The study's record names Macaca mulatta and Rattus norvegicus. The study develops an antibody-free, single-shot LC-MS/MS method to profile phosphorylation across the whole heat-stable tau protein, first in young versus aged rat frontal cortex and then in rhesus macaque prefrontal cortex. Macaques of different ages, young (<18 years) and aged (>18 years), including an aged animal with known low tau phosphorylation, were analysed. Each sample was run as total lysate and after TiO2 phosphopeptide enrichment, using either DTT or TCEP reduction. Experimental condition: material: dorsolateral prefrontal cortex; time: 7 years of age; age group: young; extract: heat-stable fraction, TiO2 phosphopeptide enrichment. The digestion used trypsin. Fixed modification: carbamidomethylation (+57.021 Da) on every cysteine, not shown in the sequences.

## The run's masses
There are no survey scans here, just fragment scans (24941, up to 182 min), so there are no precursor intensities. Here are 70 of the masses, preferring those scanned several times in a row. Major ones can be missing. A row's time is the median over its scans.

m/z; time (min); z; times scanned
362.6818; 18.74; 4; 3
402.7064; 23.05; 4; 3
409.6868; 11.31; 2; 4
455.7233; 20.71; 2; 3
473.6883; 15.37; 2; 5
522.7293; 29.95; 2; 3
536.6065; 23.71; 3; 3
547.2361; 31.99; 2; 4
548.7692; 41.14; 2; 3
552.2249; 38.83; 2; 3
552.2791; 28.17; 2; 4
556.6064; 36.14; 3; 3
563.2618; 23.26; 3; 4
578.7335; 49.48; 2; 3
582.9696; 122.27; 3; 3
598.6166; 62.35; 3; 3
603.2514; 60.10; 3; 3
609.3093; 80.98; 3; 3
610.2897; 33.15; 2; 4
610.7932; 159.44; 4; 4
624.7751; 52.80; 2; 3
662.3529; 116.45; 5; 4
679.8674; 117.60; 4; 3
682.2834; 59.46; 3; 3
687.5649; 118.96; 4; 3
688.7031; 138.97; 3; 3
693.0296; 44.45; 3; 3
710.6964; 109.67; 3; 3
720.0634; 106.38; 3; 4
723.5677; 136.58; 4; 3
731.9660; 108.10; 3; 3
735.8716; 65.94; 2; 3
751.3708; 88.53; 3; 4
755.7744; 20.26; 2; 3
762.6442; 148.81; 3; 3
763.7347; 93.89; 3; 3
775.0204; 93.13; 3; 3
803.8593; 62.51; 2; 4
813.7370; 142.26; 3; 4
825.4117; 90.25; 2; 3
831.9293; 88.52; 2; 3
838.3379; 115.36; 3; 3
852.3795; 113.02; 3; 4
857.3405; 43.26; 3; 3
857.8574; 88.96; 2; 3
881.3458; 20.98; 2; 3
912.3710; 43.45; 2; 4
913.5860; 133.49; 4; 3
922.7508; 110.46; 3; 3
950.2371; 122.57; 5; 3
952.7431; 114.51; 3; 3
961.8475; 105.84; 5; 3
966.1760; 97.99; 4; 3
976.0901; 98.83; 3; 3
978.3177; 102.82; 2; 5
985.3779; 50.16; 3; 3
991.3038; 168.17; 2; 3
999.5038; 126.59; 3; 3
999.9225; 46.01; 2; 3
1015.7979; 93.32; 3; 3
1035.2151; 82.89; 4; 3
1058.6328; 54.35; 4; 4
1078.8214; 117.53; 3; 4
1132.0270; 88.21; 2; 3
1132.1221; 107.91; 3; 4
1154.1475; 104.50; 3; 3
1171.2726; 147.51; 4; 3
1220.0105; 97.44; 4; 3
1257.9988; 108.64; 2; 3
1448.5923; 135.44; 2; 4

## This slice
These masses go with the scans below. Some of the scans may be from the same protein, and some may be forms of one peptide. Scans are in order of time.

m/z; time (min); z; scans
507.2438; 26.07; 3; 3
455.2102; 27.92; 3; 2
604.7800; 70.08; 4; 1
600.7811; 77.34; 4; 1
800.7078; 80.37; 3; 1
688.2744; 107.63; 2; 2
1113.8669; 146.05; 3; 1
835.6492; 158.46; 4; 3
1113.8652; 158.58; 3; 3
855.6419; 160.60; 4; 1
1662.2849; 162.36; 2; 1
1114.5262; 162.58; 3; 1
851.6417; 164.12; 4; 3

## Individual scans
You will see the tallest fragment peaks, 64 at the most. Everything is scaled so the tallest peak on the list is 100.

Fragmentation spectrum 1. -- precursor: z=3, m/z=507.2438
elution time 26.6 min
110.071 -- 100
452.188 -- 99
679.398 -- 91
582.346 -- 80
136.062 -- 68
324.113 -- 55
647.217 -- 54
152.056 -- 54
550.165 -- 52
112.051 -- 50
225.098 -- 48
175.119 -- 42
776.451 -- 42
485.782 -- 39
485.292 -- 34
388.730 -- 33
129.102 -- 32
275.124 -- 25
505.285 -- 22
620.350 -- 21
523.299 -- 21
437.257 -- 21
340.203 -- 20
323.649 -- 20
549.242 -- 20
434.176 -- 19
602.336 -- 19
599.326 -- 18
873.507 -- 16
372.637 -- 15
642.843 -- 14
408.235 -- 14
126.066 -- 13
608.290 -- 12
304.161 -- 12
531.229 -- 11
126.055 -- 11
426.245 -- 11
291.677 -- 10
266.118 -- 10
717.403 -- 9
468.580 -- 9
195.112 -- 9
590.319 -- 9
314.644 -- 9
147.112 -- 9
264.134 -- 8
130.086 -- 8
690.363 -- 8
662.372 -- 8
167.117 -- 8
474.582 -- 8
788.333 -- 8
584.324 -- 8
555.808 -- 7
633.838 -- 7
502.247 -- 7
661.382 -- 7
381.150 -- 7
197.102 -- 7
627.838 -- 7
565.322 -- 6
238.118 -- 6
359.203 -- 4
Ions assigned: 175.119 = y1 | 485.292 = y4 | 582.346 = y5 | 291.677 = y5^2+ | 679.398 = y6 | 340.203 = y6^2+ | 776.451 = y7 | 388.730 = y7^2+ | 873.507 = y8 | 437.257 = y8^2+ | 485.782 = y9^2+ | 225.098 = b2 | 550.165 = b5 | 647.217 = b6 | 324.113 = b6^2+ | 372.637 = b7^2+ | 565.322 = y5-NH3 | 662.372 = y6-NH3 | 555.808 = y11-H3PO4^2+ | 599.326 = y12-H3PO4^2+ | 642.843 = y13-H3PO4^2+ | 381.150 = b4-H3PO4 | 452.188 = b5-H3PO4 | 549.242 = b6-H3PO4 | 275.124 = b6-H3PO4^2+ | 323.649 = b7-H3PO4^2+ | 197.102 = a2 | 474.582 = prec-H3PO4^3+ | 167.117 = internal PP-CO | 195.112 = internal PP | 408.235 = internal PPGR | 505.285 = internal PPPGR | 602.336 = internal PPPPGR | 110.071 = H immonium
Peptide matches: {"HSSS[+79.9663]APPPPPPGRR": 0.80, "HSS[+79.9663]SAPPPPPPGRR": 0.15}
The fragments leave the site open.
Source protein: WAS/WASL-interacting protein family member 2 (WIPF2, G7NI88)

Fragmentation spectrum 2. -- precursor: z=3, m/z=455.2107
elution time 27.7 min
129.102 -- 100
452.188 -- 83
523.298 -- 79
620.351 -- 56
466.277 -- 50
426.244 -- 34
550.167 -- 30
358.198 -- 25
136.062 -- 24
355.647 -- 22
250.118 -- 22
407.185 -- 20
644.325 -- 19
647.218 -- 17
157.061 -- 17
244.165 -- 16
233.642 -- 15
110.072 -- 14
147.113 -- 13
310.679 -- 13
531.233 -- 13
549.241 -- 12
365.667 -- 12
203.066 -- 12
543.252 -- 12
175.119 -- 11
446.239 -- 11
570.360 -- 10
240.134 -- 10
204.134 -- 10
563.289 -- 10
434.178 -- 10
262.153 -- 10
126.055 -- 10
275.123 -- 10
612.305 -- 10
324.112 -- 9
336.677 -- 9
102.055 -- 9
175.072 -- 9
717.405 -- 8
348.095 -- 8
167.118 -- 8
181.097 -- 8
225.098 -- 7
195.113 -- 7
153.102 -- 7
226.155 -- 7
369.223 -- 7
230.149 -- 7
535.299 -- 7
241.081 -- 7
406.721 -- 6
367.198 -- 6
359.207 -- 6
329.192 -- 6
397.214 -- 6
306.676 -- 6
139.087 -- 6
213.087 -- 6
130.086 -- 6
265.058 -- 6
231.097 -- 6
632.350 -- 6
Ions assigned: 175.119 = y1 | 329.192 = y3 | 426.244 = y4 | 523.298 = y5 | 262.153 = y5^2+ | 620.351 = y6 | 310.679 = y6^2+ | 717.405 = y7 | 359.207 = y7^2+ | 225.098 = b2 | 550.167 = b5 | 647.218 = b6 | 324.112 = b6^2+ | 452.188 = b5-H3PO4 | 549.241 = b6-H3PO4 | 275.123 = b6-H3PO4^2+ | 446.239 = internal PPPPG | 110.072 = H immonium
Peptide matches: {"HSSS[+79.9663]APPPPPPGR": 0.55, "HSS[+79.9663]SAPPPPPPGR": 0.40, "HS[+79.9663]SSAPPPPPPGR": 0.05}
The fragments leave the site open.
Source protein: WAS/WASL-interacting protein family member 2 (WIPF2, G7NI88)

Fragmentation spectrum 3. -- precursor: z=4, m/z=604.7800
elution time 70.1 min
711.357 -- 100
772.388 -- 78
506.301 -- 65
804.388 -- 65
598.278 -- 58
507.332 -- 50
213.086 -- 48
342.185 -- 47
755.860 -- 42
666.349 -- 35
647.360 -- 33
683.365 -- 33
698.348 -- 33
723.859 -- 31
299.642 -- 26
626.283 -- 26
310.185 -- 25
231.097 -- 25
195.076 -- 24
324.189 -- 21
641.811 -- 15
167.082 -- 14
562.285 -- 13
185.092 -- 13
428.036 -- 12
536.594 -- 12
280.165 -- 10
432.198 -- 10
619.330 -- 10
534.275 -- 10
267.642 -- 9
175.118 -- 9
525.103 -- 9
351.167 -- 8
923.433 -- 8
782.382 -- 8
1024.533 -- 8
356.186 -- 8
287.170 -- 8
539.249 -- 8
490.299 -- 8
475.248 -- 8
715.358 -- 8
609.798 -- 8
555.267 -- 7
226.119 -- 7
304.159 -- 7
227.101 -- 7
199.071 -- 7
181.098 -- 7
Ions assigned: 351.167 = y3 | 539.249 = y5 | 626.283 = y6 | 641.811 = y12^2+ | 698.348 = y13^2+ | 755.860 = y14^2+ | 804.388 = y15^2+ | 536.594 = y15^3+ | 432.198 = b3 | 287.170 = y3-CH4SO | 475.248 = y5-CH4SO | 666.349 = y13-CH4SO^2+ | 723.859 = y14-CH4SO^2+ | 772.388 = y15-CH4SO^2+ | 598.278 = b5-H3PO4 | 299.642 = b5-H3PO4^2+ | 711.357 = b6-H3PO4 | 356.186 = b6-H3PO4^2+ | 923.433 = b8-H3PO4 | 562.285 = b10-H3PO4^2+
Peptide matches: {"M[+15.9949]QRPS[+79.9663]LPDLSRPNTTSSTGM[+15.9949]K": 0.99}
Source protein: WAS/WASL-interacting protein family member 2 (WIPF2, G7NI88)

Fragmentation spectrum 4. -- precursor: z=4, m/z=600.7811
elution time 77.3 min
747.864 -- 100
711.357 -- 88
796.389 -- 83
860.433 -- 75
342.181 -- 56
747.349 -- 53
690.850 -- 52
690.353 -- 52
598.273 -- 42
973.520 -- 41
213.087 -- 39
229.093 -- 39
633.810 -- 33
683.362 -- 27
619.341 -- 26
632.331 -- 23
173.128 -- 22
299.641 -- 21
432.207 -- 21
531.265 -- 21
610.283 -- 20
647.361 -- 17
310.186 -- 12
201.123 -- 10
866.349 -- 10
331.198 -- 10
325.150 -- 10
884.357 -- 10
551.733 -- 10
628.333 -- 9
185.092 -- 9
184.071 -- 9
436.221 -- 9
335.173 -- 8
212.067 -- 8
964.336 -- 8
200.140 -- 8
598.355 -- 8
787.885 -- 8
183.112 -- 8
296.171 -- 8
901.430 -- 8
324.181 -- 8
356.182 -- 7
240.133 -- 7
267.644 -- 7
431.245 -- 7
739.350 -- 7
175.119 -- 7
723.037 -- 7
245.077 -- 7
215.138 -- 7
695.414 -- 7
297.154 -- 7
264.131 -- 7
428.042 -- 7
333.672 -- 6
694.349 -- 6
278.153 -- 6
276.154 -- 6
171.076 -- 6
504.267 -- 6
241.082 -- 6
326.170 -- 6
Relative to scan 3, this peptide measures about 16.00 Da lighter. The peaks in common include scan 3's b3. Moved by the same mass, divided by the ion's charge: scan 3's y3 to 335.173, y6 to 610.283, y12^2+ to 633.810, y13^2+ to 690.353, y14^2+ to 747.864.
Ions assigned: 278.153 = y2 | 335.173 = y3 | 436.221 = y4 | 610.283 = y6 | 633.810 = y12^2+ | 690.353 = y13^2+ | 747.864 = y14^2+ | 796.389 = y15^2+ | 531.265 = y15^3+ | 432.207 = b3 | 739.350 = y14-NH3^2+ | 787.885 = y15-NH3^2+ | 598.273 = b5-H3PO4 | 299.641 = b5-H3PO4^2+ | 711.357 = b6-H3PO4 | 356.182 = b6-H3PO4^2+ | 173.128 = internal LS-CO | 183.112 = internal LS-H2O | 185.092 = internal PD-CO | 201.123 = internal LS | 213.087 = internal PD | 326.170 = internal LPD | 690.850 = y13^2+ 13C
Peptide matches: {"M[+15.9949]QRPS[+79.9663]LPDLSRPNTTSSTGMK": 0.99}
Source protein: WAS/WASL-interacting protein family member 2 (WIPF2, G7NI88)
Looks chimeric with: NNLLNEDLEK/2 at m/z 601.31, with 229.093 = b2 | 276.154 = y2 | 504.267 = y4 | 747.349 = y6 | 860.433 = y7 | 973.520 = y8

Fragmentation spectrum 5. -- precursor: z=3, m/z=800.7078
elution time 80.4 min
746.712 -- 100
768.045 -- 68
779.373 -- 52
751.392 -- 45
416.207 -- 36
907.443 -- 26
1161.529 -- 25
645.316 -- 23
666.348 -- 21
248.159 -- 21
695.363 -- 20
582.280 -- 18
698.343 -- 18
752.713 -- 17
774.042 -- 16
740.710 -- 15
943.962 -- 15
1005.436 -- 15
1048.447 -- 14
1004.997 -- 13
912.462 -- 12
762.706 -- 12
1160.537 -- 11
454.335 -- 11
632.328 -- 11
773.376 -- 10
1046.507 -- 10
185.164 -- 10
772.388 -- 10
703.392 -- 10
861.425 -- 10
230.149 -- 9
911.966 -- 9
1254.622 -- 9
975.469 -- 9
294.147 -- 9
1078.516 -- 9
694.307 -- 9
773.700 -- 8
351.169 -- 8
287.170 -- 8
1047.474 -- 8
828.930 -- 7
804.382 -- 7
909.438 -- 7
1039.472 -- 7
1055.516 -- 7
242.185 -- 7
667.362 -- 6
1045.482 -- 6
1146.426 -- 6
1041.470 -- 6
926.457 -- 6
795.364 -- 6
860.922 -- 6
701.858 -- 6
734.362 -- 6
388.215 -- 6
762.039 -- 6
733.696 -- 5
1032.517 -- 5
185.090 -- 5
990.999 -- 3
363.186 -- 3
Against scan 3, the neutral mass is about 15.99 Da lighter. Recurring here: that scan's y3, y13^2+ and y15^2+. Moved by the same mass: that scan's b3 to 416.207.
Ions assigned: 294.147 = y2 | 351.169 = y3 | 1039.472 = y10 | 698.343 = y13^2+ | 804.382 = y15^2+ | 860.922 = y16^2+ | 416.207 = b3 | 1005.436 = b8 | 230.149 = y2-CH4SO | 287.170 = y3-CH4SO | 975.469 = y10-CH4SO | 666.348 = y13-CH4SO^2+ | 772.388 = y15-CH4SO^2+ | 828.930 = y16-CH4SO^2+ | 943.962 = y18-H3PO4^2+ | 582.280 = b5-H3PO4 | 695.363 = b6-H3PO4 | 907.443 = b8-H3PO4 | 632.328 = b11-H3PO4^2+ | 1004.997 = b19-H3PO4^2+ | 1045.482 = b19-NH3^2+ | 1078.516 = b20-H3PO4^2+ | 388.215 = a3 | 768.045 = prec-H3PO4^3+ | 779.373 = prec-CH4SO^3+ | 861.425 = y16^2+ 13C
Peptide matches: {"MQRPS[+79.9663]LPDLSRPNTTSSTGM[+15.9949]K": 0.90}
Source protein: WAS/WASL-interacting protein family member 2 (WIPF2, G7NI88)

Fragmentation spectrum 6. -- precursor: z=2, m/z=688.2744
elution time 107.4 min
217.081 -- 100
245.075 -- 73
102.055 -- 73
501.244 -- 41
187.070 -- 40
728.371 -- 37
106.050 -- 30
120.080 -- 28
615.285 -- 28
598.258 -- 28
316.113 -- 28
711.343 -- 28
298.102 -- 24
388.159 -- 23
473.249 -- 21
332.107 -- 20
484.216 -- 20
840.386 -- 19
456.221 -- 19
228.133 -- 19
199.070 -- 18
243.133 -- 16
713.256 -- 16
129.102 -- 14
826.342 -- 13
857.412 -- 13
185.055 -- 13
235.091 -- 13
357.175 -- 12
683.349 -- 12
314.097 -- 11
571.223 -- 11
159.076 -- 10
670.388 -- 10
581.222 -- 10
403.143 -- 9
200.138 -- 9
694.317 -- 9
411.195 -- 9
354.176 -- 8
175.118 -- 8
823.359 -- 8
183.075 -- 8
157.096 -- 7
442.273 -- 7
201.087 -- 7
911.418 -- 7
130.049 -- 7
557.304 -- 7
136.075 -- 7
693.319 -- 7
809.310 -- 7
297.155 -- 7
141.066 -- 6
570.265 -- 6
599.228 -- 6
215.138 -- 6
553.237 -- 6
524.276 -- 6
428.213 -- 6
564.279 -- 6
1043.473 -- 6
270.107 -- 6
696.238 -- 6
Ions assigned: 106.050 = y1 | 235.091 = y2 | 599.228 = b5 | 713.256 = b6 | 826.342 = b7 | 217.081 = y2-H2O | 332.107 = y3-H2O | 403.143 = y4-H2O | 388.159 = b4-H3PO4 | 501.244 = b5-H3PO4 | 581.222 = b5-H2O | 615.285 = b6-H3PO4 | 696.238 = b6-NH3 | 728.371 = b7-H3PO4 | 809.310 = b7-NH3 | 857.412 = b8-H3PO4 | 1043.473 = b10-H3PO4 | 571.223 = a5 | 298.102 = internal EAD-H2O | 316.113 = internal EAD | 357.175 = internal NLE | 428.213 = internal NLEA | 102.055 = E immonium | 120.080 = F immonium
Peptide matches: {"FGS[+79.9663]NINLEADES": 0.99}
Source protein: Prefoldin subunit 4 (PFDN4, A0A1D5RGY0)

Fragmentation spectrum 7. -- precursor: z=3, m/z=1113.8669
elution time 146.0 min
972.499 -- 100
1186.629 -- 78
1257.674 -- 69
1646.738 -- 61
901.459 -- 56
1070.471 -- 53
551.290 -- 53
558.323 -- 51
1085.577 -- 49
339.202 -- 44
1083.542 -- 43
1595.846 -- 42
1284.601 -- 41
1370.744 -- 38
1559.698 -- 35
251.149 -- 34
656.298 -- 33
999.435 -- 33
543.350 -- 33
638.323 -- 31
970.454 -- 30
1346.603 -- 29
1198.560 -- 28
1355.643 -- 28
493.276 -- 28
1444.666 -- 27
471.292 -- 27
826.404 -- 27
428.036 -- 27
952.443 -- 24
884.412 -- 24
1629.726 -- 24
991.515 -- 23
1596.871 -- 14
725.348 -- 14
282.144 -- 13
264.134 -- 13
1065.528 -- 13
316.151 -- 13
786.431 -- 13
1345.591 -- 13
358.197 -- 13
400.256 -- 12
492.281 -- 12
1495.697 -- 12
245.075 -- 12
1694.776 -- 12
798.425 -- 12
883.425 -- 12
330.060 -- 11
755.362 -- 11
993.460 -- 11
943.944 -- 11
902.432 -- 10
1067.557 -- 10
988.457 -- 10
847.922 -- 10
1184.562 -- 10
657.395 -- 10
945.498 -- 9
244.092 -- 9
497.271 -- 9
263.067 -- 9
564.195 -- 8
Ions assigned: 656.298 = y6 | 755.362 = y7 | 884.412 = y8 | 999.435 = y9 | 1070.471 = y10 | 1284.601 = y12 | 1355.643 = y13 | 251.149 = b2 | 551.290 = b5 | 638.323 = b6 | 725.348 = b7 | 826.404 = b8 | 883.425 = b9 | 970.454 = b10 | 1083.542 = b11 | 1198.560 = b12 | 1345.591 = b13 | 1444.666 = b14 | 1559.698 = b15 | 1646.738 = b16 | 400.256 = y4-H3PO4 | 471.292 = y5-H3PO4 | 558.323 = y6-H3PO4 | 657.395 = y7-H3PO4 | 786.431 = y8-H3PO4 | 901.459 = y9-H3PO4 | 972.499 = y10-H3PO4 | 1085.577 = y11-H3PO4 | 1186.629 = y12-H3PO4 | 1257.674 = y13-H3PO4 | 1370.744 = y14-H3PO4 | 1595.846 = y16-H3PO4 | 798.425 = y16-H3PO4^2+ | 952.443 = b10-H2O | 1065.528 = b11-H2O | 1495.697 = b15-CH4SO | 245.075 = internal DE | 263.067 = internal DM[+15.9949] | 316.151 = internal SID | 339.202 = internal PQL
Peptide matches: {"HLSNVSSTGSIDM[+15.9949]VDSPQLATLADEVSAS[+79.9663]LAK": 0.90}
Source protein: Microtubule-associated protein tau (MAPT, P57786)

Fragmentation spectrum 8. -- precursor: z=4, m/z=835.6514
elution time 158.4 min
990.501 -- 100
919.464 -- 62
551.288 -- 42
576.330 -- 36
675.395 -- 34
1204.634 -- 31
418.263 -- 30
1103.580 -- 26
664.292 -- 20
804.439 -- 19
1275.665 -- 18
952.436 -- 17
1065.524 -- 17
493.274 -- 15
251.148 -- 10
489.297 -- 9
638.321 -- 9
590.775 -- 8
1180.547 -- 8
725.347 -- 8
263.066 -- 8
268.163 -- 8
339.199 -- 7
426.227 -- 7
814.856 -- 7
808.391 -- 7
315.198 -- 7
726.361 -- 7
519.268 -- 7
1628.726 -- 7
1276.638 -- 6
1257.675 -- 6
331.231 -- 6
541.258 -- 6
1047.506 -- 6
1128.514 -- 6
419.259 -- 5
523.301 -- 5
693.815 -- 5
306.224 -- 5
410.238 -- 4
The same neutral mass as scan 7, in a different charge state, but 12 min later. A modification may sit on another residue here, which would move the fragments between the two sites. Shared peaks include that scan's b2, b5, b6 and b7.
Ions assigned: 331.231 = y3 | 418.263 = y4 | 489.297 = y5 | 576.330 = y6 | 675.395 = y7 | 804.439 = y8 | 919.464 = y9 | 990.501 = y10 | 1103.580 = y11 | 1204.634 = y12 | 1275.665 = y13 | 251.148 = b2 | 551.288 = b5 | 638.321 = b6 | 725.347 = b7 | 808.391 = b8-H2O | 952.436 = b10-H3PO4 | 1065.524 = b11-H3PO4 | 1180.547 = b12-H3PO4 | 590.775 = b12-H3PO4^2+ | 664.292 = b13-H3PO4^2+ | 1628.726 = b16-H3PO4 | 814.856 = b16-H3PO4^2+ | 263.066 = internal DM[+15.9949] | 339.199 = internal PQL | 410.238 = internal PQLA | 426.227 = internal SPQL
Peptide matches: {"HLSNVSSTGS[+79.9663]IDM[+15.9949]VDSPQLATLADEVSASLAK": 0.50, "HLSNVSST[+79.9663]GSIDM[+15.9949]VDSPQLATLADEVSASLAK": 0.30, "HLSNVSS[+79.9663]TGSIDM[+15.9949]VDSPQLATLADEVSASLAK": 0.10}
The fragments leave the site open.
Source protein: Microtubule-associated protein tau (MAPT, P57786)

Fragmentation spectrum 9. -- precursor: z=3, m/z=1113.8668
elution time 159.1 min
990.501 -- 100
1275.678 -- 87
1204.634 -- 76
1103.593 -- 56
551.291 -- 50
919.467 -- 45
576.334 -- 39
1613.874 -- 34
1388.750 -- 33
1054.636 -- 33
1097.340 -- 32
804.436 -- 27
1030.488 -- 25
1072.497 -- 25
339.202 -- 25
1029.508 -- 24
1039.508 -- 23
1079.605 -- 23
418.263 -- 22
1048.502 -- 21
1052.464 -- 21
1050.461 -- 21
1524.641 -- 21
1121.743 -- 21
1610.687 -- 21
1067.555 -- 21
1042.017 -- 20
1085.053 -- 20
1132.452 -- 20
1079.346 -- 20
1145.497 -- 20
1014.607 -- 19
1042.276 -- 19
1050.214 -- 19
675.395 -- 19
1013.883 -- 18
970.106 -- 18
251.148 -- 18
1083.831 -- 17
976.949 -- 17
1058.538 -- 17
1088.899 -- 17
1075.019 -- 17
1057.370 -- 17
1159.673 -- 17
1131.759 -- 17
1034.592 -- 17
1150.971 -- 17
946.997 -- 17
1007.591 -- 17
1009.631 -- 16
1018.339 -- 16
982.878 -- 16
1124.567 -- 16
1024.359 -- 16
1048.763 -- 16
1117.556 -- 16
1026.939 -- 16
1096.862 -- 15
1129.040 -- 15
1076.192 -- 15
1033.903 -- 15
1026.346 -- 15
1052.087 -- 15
Ions assigned: 418.263 = y4 | 576.334 = y6 | 675.395 = y7 | 804.436 = y8 | 919.467 = y9 | 990.501 = y10 | 1103.593 = y11 | 1204.634 = y12 | 1275.678 = y13 | 1388.750 = y14 | 1613.874 = y16 | 251.148 = b2 | 551.291 = b5 | 1524.641 = b14 | 1145.497 = b11-H2O | 339.202 = internal PQL
Peptide matches: {"HLSNVSS[+79.9663]TGSIDM[+15.9949]VDSPQLATLADEVSASLAK": 0.30, "HLSNVS[+79.9663]STGSIDM[+15.9949]VDSPQLATLADEVSASLAK": 0.25, "HLSNVSST[+79.9663]GSIDM[+15.9949]VDSPQLATLADEVSASLAK": 0.15, "HLSNVSSTGS[+79.9663]IDM[+15.9949]VDSPQLATLADEVSASLAK": 0.10}
The fragments leave the site open.
Source protein: Microtubule-associated protein tau (MAPT, P57786), if the peptide is right

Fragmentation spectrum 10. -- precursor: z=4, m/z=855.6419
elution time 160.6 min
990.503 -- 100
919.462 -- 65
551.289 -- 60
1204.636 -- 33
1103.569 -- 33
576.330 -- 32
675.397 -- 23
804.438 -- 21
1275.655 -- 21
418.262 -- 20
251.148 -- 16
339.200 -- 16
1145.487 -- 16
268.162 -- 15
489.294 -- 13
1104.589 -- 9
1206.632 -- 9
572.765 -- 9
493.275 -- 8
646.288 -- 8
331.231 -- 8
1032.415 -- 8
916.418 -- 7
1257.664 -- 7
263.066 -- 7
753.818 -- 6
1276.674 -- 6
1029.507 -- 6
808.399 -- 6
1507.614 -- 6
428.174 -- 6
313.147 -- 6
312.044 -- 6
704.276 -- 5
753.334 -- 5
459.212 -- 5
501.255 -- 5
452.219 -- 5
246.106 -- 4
Ions assigned: 331.231 = y3 | 418.262 = y4 | 489.294 = y5 | 576.330 = y6 | 675.397 = y7 | 804.438 = y8 | 919.462 = y9 | 990.503 = y10 | 1103.569 = y11 | 1204.636 = y12 | 1275.655 = y13 | 251.148 = b2 | 452.219 = b4 | 551.289 = b5 | 1257.664 = y13-H2O | 1032.415 = b10-H3PO4 | 1145.487 = b11-H3PO4 | 704.276 = b13-H3PO4^2+ | 753.818 = b14-H3PO4^2+ | 246.106 = internal SAS | 263.066 = internal DM[+15.9949] | 313.147 = internal SPQ | 339.200 = internal PQL | 428.174 = internal DSPQ
Peptide matches: {"HLSNVSS[+79.9663]TGS[+79.9663]IDM[+15.9949]VDSPQLATLADEVSASLAK": 0.25, "HLSNVS[+79.9663]STGS[+79.9663]IDM[+15.9949]VDSPQLATLADEVSASLAK": 0.20, "HLSNVS[+79.9663]S[+79.9663]TGSIDM[+15.9949]VDSPQLATLADEVSASLAK": 0.15, "HLSNVSST[+79.9663]GS[+79.9663]IDM[+15.9949]VDSPQLATLADEVSASLAK": 0.10}
The fragments leave the site open.
Source protein: Microtubule-associated protein tau (MAPT, P57786), if the peptide is right

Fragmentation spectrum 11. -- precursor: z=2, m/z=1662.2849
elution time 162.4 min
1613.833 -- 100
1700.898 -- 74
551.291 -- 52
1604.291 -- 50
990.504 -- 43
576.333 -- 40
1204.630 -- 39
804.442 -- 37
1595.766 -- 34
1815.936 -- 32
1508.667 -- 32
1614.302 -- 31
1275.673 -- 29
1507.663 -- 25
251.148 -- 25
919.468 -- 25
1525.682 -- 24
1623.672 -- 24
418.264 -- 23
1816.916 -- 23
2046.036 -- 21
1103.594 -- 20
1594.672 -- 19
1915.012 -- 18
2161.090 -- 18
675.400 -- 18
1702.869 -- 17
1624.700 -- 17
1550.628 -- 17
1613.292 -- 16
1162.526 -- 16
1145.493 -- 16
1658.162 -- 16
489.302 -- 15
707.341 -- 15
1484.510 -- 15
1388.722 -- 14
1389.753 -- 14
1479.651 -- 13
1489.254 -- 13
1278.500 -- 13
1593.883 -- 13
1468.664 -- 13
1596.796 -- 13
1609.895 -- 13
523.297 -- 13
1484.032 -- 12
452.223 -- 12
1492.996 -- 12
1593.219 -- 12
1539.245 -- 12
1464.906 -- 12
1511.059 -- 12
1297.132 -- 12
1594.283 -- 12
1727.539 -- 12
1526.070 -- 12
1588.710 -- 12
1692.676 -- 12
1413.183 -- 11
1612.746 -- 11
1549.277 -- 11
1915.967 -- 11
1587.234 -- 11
Ions assigned: 418.264 = y4 | 489.302 = y5 | 576.333 = y6 | 675.400 = y7 | 804.442 = y8 | 919.468 = y9 | 990.504 = y10 | 1103.594 = y11 | 1204.630 = y12 | 1275.673 = y13 | 1700.898 = y17 | 1815.936 = y18 | 1915.012 = y19 | 2046.036 = y20 | 251.148 = b2 | 452.223 = b4 | 551.291 = b5 | 1623.672 = b15 | 707.341 = b7-H3PO4 | 1145.493 = b11-H2O | 1525.682 = b15-H3PO4 | 1692.676 = b16-H2O | 523.297 = a5 | 1613.292 = prec-H3PO4^2+
Peptide matches: {"HLSNVSS[+79.9663]TGSIDMVDSPQLATLADEVSASLAK": 0.55, "HLSNVS[+79.9663]STGSIDMVDSPQLATLADEVSASLAK": 0.20, "HLSNVSST[+79.9663]GSIDMVDSPQLATLADEVSASLAK": 0.15, "HLSNVSSTGS[+79.9663]IDMVDSPQLATLADEVSASLAK": 0.10}
The fragments leave the site open.
Source protein: Microtubule-associated protein tau (MAPT, P57786)

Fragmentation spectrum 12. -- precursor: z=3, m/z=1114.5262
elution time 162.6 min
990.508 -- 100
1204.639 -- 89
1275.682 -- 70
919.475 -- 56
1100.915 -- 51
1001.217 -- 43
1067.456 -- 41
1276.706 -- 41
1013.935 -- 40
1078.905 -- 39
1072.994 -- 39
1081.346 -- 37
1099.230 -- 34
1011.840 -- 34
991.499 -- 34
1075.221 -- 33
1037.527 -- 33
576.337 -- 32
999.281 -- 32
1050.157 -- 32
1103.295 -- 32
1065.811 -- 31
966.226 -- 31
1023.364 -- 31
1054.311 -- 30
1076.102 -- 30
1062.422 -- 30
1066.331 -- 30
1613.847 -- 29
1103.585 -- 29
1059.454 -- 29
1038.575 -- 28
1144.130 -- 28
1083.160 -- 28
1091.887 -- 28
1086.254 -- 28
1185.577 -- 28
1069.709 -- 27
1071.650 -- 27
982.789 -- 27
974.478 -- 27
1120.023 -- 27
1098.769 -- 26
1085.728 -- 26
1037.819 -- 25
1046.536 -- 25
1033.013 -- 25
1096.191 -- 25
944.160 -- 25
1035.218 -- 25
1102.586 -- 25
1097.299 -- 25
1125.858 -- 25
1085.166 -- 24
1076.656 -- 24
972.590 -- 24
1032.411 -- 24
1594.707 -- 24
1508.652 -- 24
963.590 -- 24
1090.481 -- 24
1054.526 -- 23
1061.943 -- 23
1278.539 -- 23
Ions assigned: 576.337 = y6 | 919.475 = y9 | 990.508 = y10 | 1103.585 = y11 | 1204.639 = y12 | 1275.682 = y13 | 1278.539 = b12 | 1032.411 = b10-H2O | 1059.454 = b20-H2O^2+
Peptide matches: {"HLSNVS[+79.9663]STGSIDM[+15.9949]VDSPQLATLADEVSASLAK as its M+2 isotope": 0.30, "HLS[+79.9663]NVSSTGSIDM[+15.9949]VDSPQLATLADEVSASLAK as its M+2 isotope": 0.20, "HLSNVSS[+79.9663]TGSIDM[+15.9949]VDSPQLATLADEVSASLAK as its M+2 isotope": 0.20, "HLSNVSSTGS[+79.9663]IDM[+15.9949]VDSPQLATLADEVSASLAK as its M+2 isotope": 0.10}
The fragments leave the site open.
Source protein: Microtubule-associated protein tau (MAPT, P57786), if the peptide is right

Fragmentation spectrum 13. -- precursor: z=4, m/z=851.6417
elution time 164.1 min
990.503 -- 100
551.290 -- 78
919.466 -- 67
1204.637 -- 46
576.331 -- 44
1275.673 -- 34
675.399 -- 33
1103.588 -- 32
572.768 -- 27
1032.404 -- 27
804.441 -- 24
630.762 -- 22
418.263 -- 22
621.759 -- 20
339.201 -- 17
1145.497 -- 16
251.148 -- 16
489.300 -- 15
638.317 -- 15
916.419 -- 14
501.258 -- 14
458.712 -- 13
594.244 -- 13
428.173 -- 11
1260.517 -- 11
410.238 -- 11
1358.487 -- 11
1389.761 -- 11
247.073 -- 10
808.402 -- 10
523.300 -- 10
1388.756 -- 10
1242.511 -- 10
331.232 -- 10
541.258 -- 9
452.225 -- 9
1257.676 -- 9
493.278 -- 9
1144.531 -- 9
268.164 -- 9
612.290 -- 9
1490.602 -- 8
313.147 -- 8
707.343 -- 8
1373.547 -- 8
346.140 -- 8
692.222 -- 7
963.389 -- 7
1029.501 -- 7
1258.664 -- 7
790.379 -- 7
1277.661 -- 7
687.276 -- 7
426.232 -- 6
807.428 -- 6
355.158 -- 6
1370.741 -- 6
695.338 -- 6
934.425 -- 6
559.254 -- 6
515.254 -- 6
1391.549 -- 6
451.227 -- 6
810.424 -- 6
Against scan 7, this peptide measures about 63.96 Da heavier. Recurring here: scan 7's b2, b5 and b6.
Ions assigned: 331.232 = y3 | 418.263 = y4 | 489.300 = y5 | 576.331 = y6 | 675.399 = y7 | 804.441 = y8 | 919.466 = y9 | 990.503 = y10 | 1103.588 = y11 | 1204.637 = y12 | 1275.673 = y13 | 1388.756 = y14 | 807.428 = y16^2+ | 251.148 = b2 | 452.225 = b4 | 551.290 = b5 | 638.317 = b6 | 963.389 = b9 | 1358.487 = b12 | 1370.741 = y14-H2O | 707.343 = b7-H3PO4 | 1032.404 = b10-H3PO4 | 1145.497 = b11-H3PO4 | 1260.517 = b12-H3PO4 | 630.762 = b12-H3PO4^2+ | 1391.549 = b13-H3PO4 | 247.073 = internal DM | 313.147 = internal SPQ | 339.201 = internal PQL | 346.140 = internal DMV | 410.238 = internal PQLA | 426.232 = internal SPQL | 428.173 = internal DSPQ | 1389.761 = y14 13C
Peptide matches: {"HLSNVSS[+79.9663]TGS[+79.9663]IDMVDSPQLATLADEVSASLAK": 0.65, "HLSNVSST[+79.9663]GS[+79.9663]IDMVDSPQLATLADEVSASLAK": 0.20, "HLSNVS[+79.9663]STGS[+79.9663]IDMVDSPQLATLADEVSASLAK": 0.05}
The fragments leave the site open.
Source protein: Microtubule-associated protein tau (MAPT, P57786)

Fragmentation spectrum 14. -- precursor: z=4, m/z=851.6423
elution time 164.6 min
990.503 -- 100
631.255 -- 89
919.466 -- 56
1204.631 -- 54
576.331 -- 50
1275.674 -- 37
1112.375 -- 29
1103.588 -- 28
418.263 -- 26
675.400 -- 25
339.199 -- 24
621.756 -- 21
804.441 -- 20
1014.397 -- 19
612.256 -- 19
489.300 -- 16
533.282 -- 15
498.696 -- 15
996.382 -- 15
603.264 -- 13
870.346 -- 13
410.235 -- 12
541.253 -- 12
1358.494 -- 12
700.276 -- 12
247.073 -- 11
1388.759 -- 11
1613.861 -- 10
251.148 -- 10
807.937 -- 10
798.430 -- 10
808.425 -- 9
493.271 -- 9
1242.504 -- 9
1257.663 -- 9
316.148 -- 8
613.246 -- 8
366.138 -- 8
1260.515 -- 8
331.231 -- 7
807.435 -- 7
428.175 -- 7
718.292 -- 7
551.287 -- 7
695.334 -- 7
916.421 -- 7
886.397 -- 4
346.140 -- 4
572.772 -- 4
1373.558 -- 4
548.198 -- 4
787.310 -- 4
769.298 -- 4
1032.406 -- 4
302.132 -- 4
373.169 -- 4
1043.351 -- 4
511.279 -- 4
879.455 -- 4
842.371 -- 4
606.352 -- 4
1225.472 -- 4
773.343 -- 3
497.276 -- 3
Ions assigned: 331.231 = y3 | 418.263 = y4 | 489.300 = y5 | 576.331 = y6 | 675.400 = y7 | 804.441 = y8 | 919.466 = y9 | 990.503 = y10 | 1103.588 = y11 | 1204.631 = y12 | 1275.674 = y13 | 1388.759 = y14 | 1613.861 = y16 | 807.435 = y16^2+ | 251.148 = b2 | 631.255 = b5 | 718.292 = b6 | 1043.351 = b9 | 1358.494 = b12 | 1257.663 = y13-H2O | 798.430 = y16-H2O^2+ | 533.282 = b5-H3PO4 | 613.246 = b5-H2O | 700.276 = b6-H2O | 787.310 = b7-H3PO4 | 1032.406 = b10-H3PO4 | 1112.375 = b10-H2O | 1260.515 = b12-H3PO4 | 603.264 = a5 | 247.073 = internal DM | 302.132 = internal VDS | 316.148 = internal SID | 339.199 = internal PQL | 346.140 = internal DMV | 373.169 = internal GSID | 410.235 = internal PQLA | 428.175 = internal DSPQ | 807.937 = y16^2+ 13C
Peptide matches: {"HLS[+79.9663]NVSS[+79.9663]TGSIDMVDSPQLATLADEVSASLAK": 0.70, "HLS[+79.9663]NVS[+79.9663]STGSIDMVDSPQLATLADEVSASLAK": 0.15, "HLS[+79.9663]NVSST[+79.9663]GSIDMVDSPQLATLADEVSASLAK": 0.10}
The fragments leave the site open.
Source protein: Microtubule-associated protein tau (MAPT, P57786)

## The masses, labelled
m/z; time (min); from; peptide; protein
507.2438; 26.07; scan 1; HSSS[+79.9663]APPPPPPGRR (site uncertain); WIPF2
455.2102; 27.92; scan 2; HSSS[+79.9663]APPPPPPGR (site uncertain); WIPF2
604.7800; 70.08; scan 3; M[+15.9949]QRPS[+79.9663]LPDLSRPNTTSSTGM[+15.9949]K; WIPF2
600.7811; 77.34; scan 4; M[+15.9949]QRPS[+79.9663]LPDLSRPNTTSSTGMK; WIPF2
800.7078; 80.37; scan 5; MQRPS[+79.9663]LPDLSRPNTTSSTGM[+15.9949]K; WIPF2
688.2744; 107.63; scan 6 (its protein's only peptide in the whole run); FGS[+79.9663]NINLEADES; PFDN4 (rests on one peptide)
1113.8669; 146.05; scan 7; HLSNVSSTGSIDM[+15.9949]VDSPQLATLADEVSAS[+79.9663]LAK; MAPT
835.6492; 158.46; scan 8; HLSNVSSTGS[+79.9663]IDM[+15.9949]VDSPQLATLADEVSASLAK (site uncertain); MAPT
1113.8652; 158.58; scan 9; HLSNVSS[+79.9663]TGSIDM[+15.9949]VDSPQLATLADEVSASLAK (only a guess); MAPT, if the peptide is right
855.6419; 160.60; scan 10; HLSNVSS[+79.9663]TGS[+79.9663]IDM[+15.9949]VDSPQLATLADEVSASLAK (only a guess); MAPT, if the peptide is right
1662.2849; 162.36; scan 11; HLSNVSS[+79.9663]TGSIDMVDSPQLATLADEVSASLAK (site uncertain); MAPT
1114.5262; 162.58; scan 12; HLSNVS[+79.9663]STGSIDM[+15.9949]VDSPQLATLADEVSASLAK as its M+2 isotope (only a guess); MAPT, if the peptide is right
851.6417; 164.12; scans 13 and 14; HLS[+79.9663]NVSS[+79.9663]TGSIDMVDSPQLATLADEVSASLAK (site uncertain); MAPT

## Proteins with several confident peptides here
- Scans 1, 2, 3, 4 and 5: 3 peptides of WAS/WASL-interacting protein family member 2 (WIPF2, G7NI88). These scans cover residues 151-185 of its 440 residues.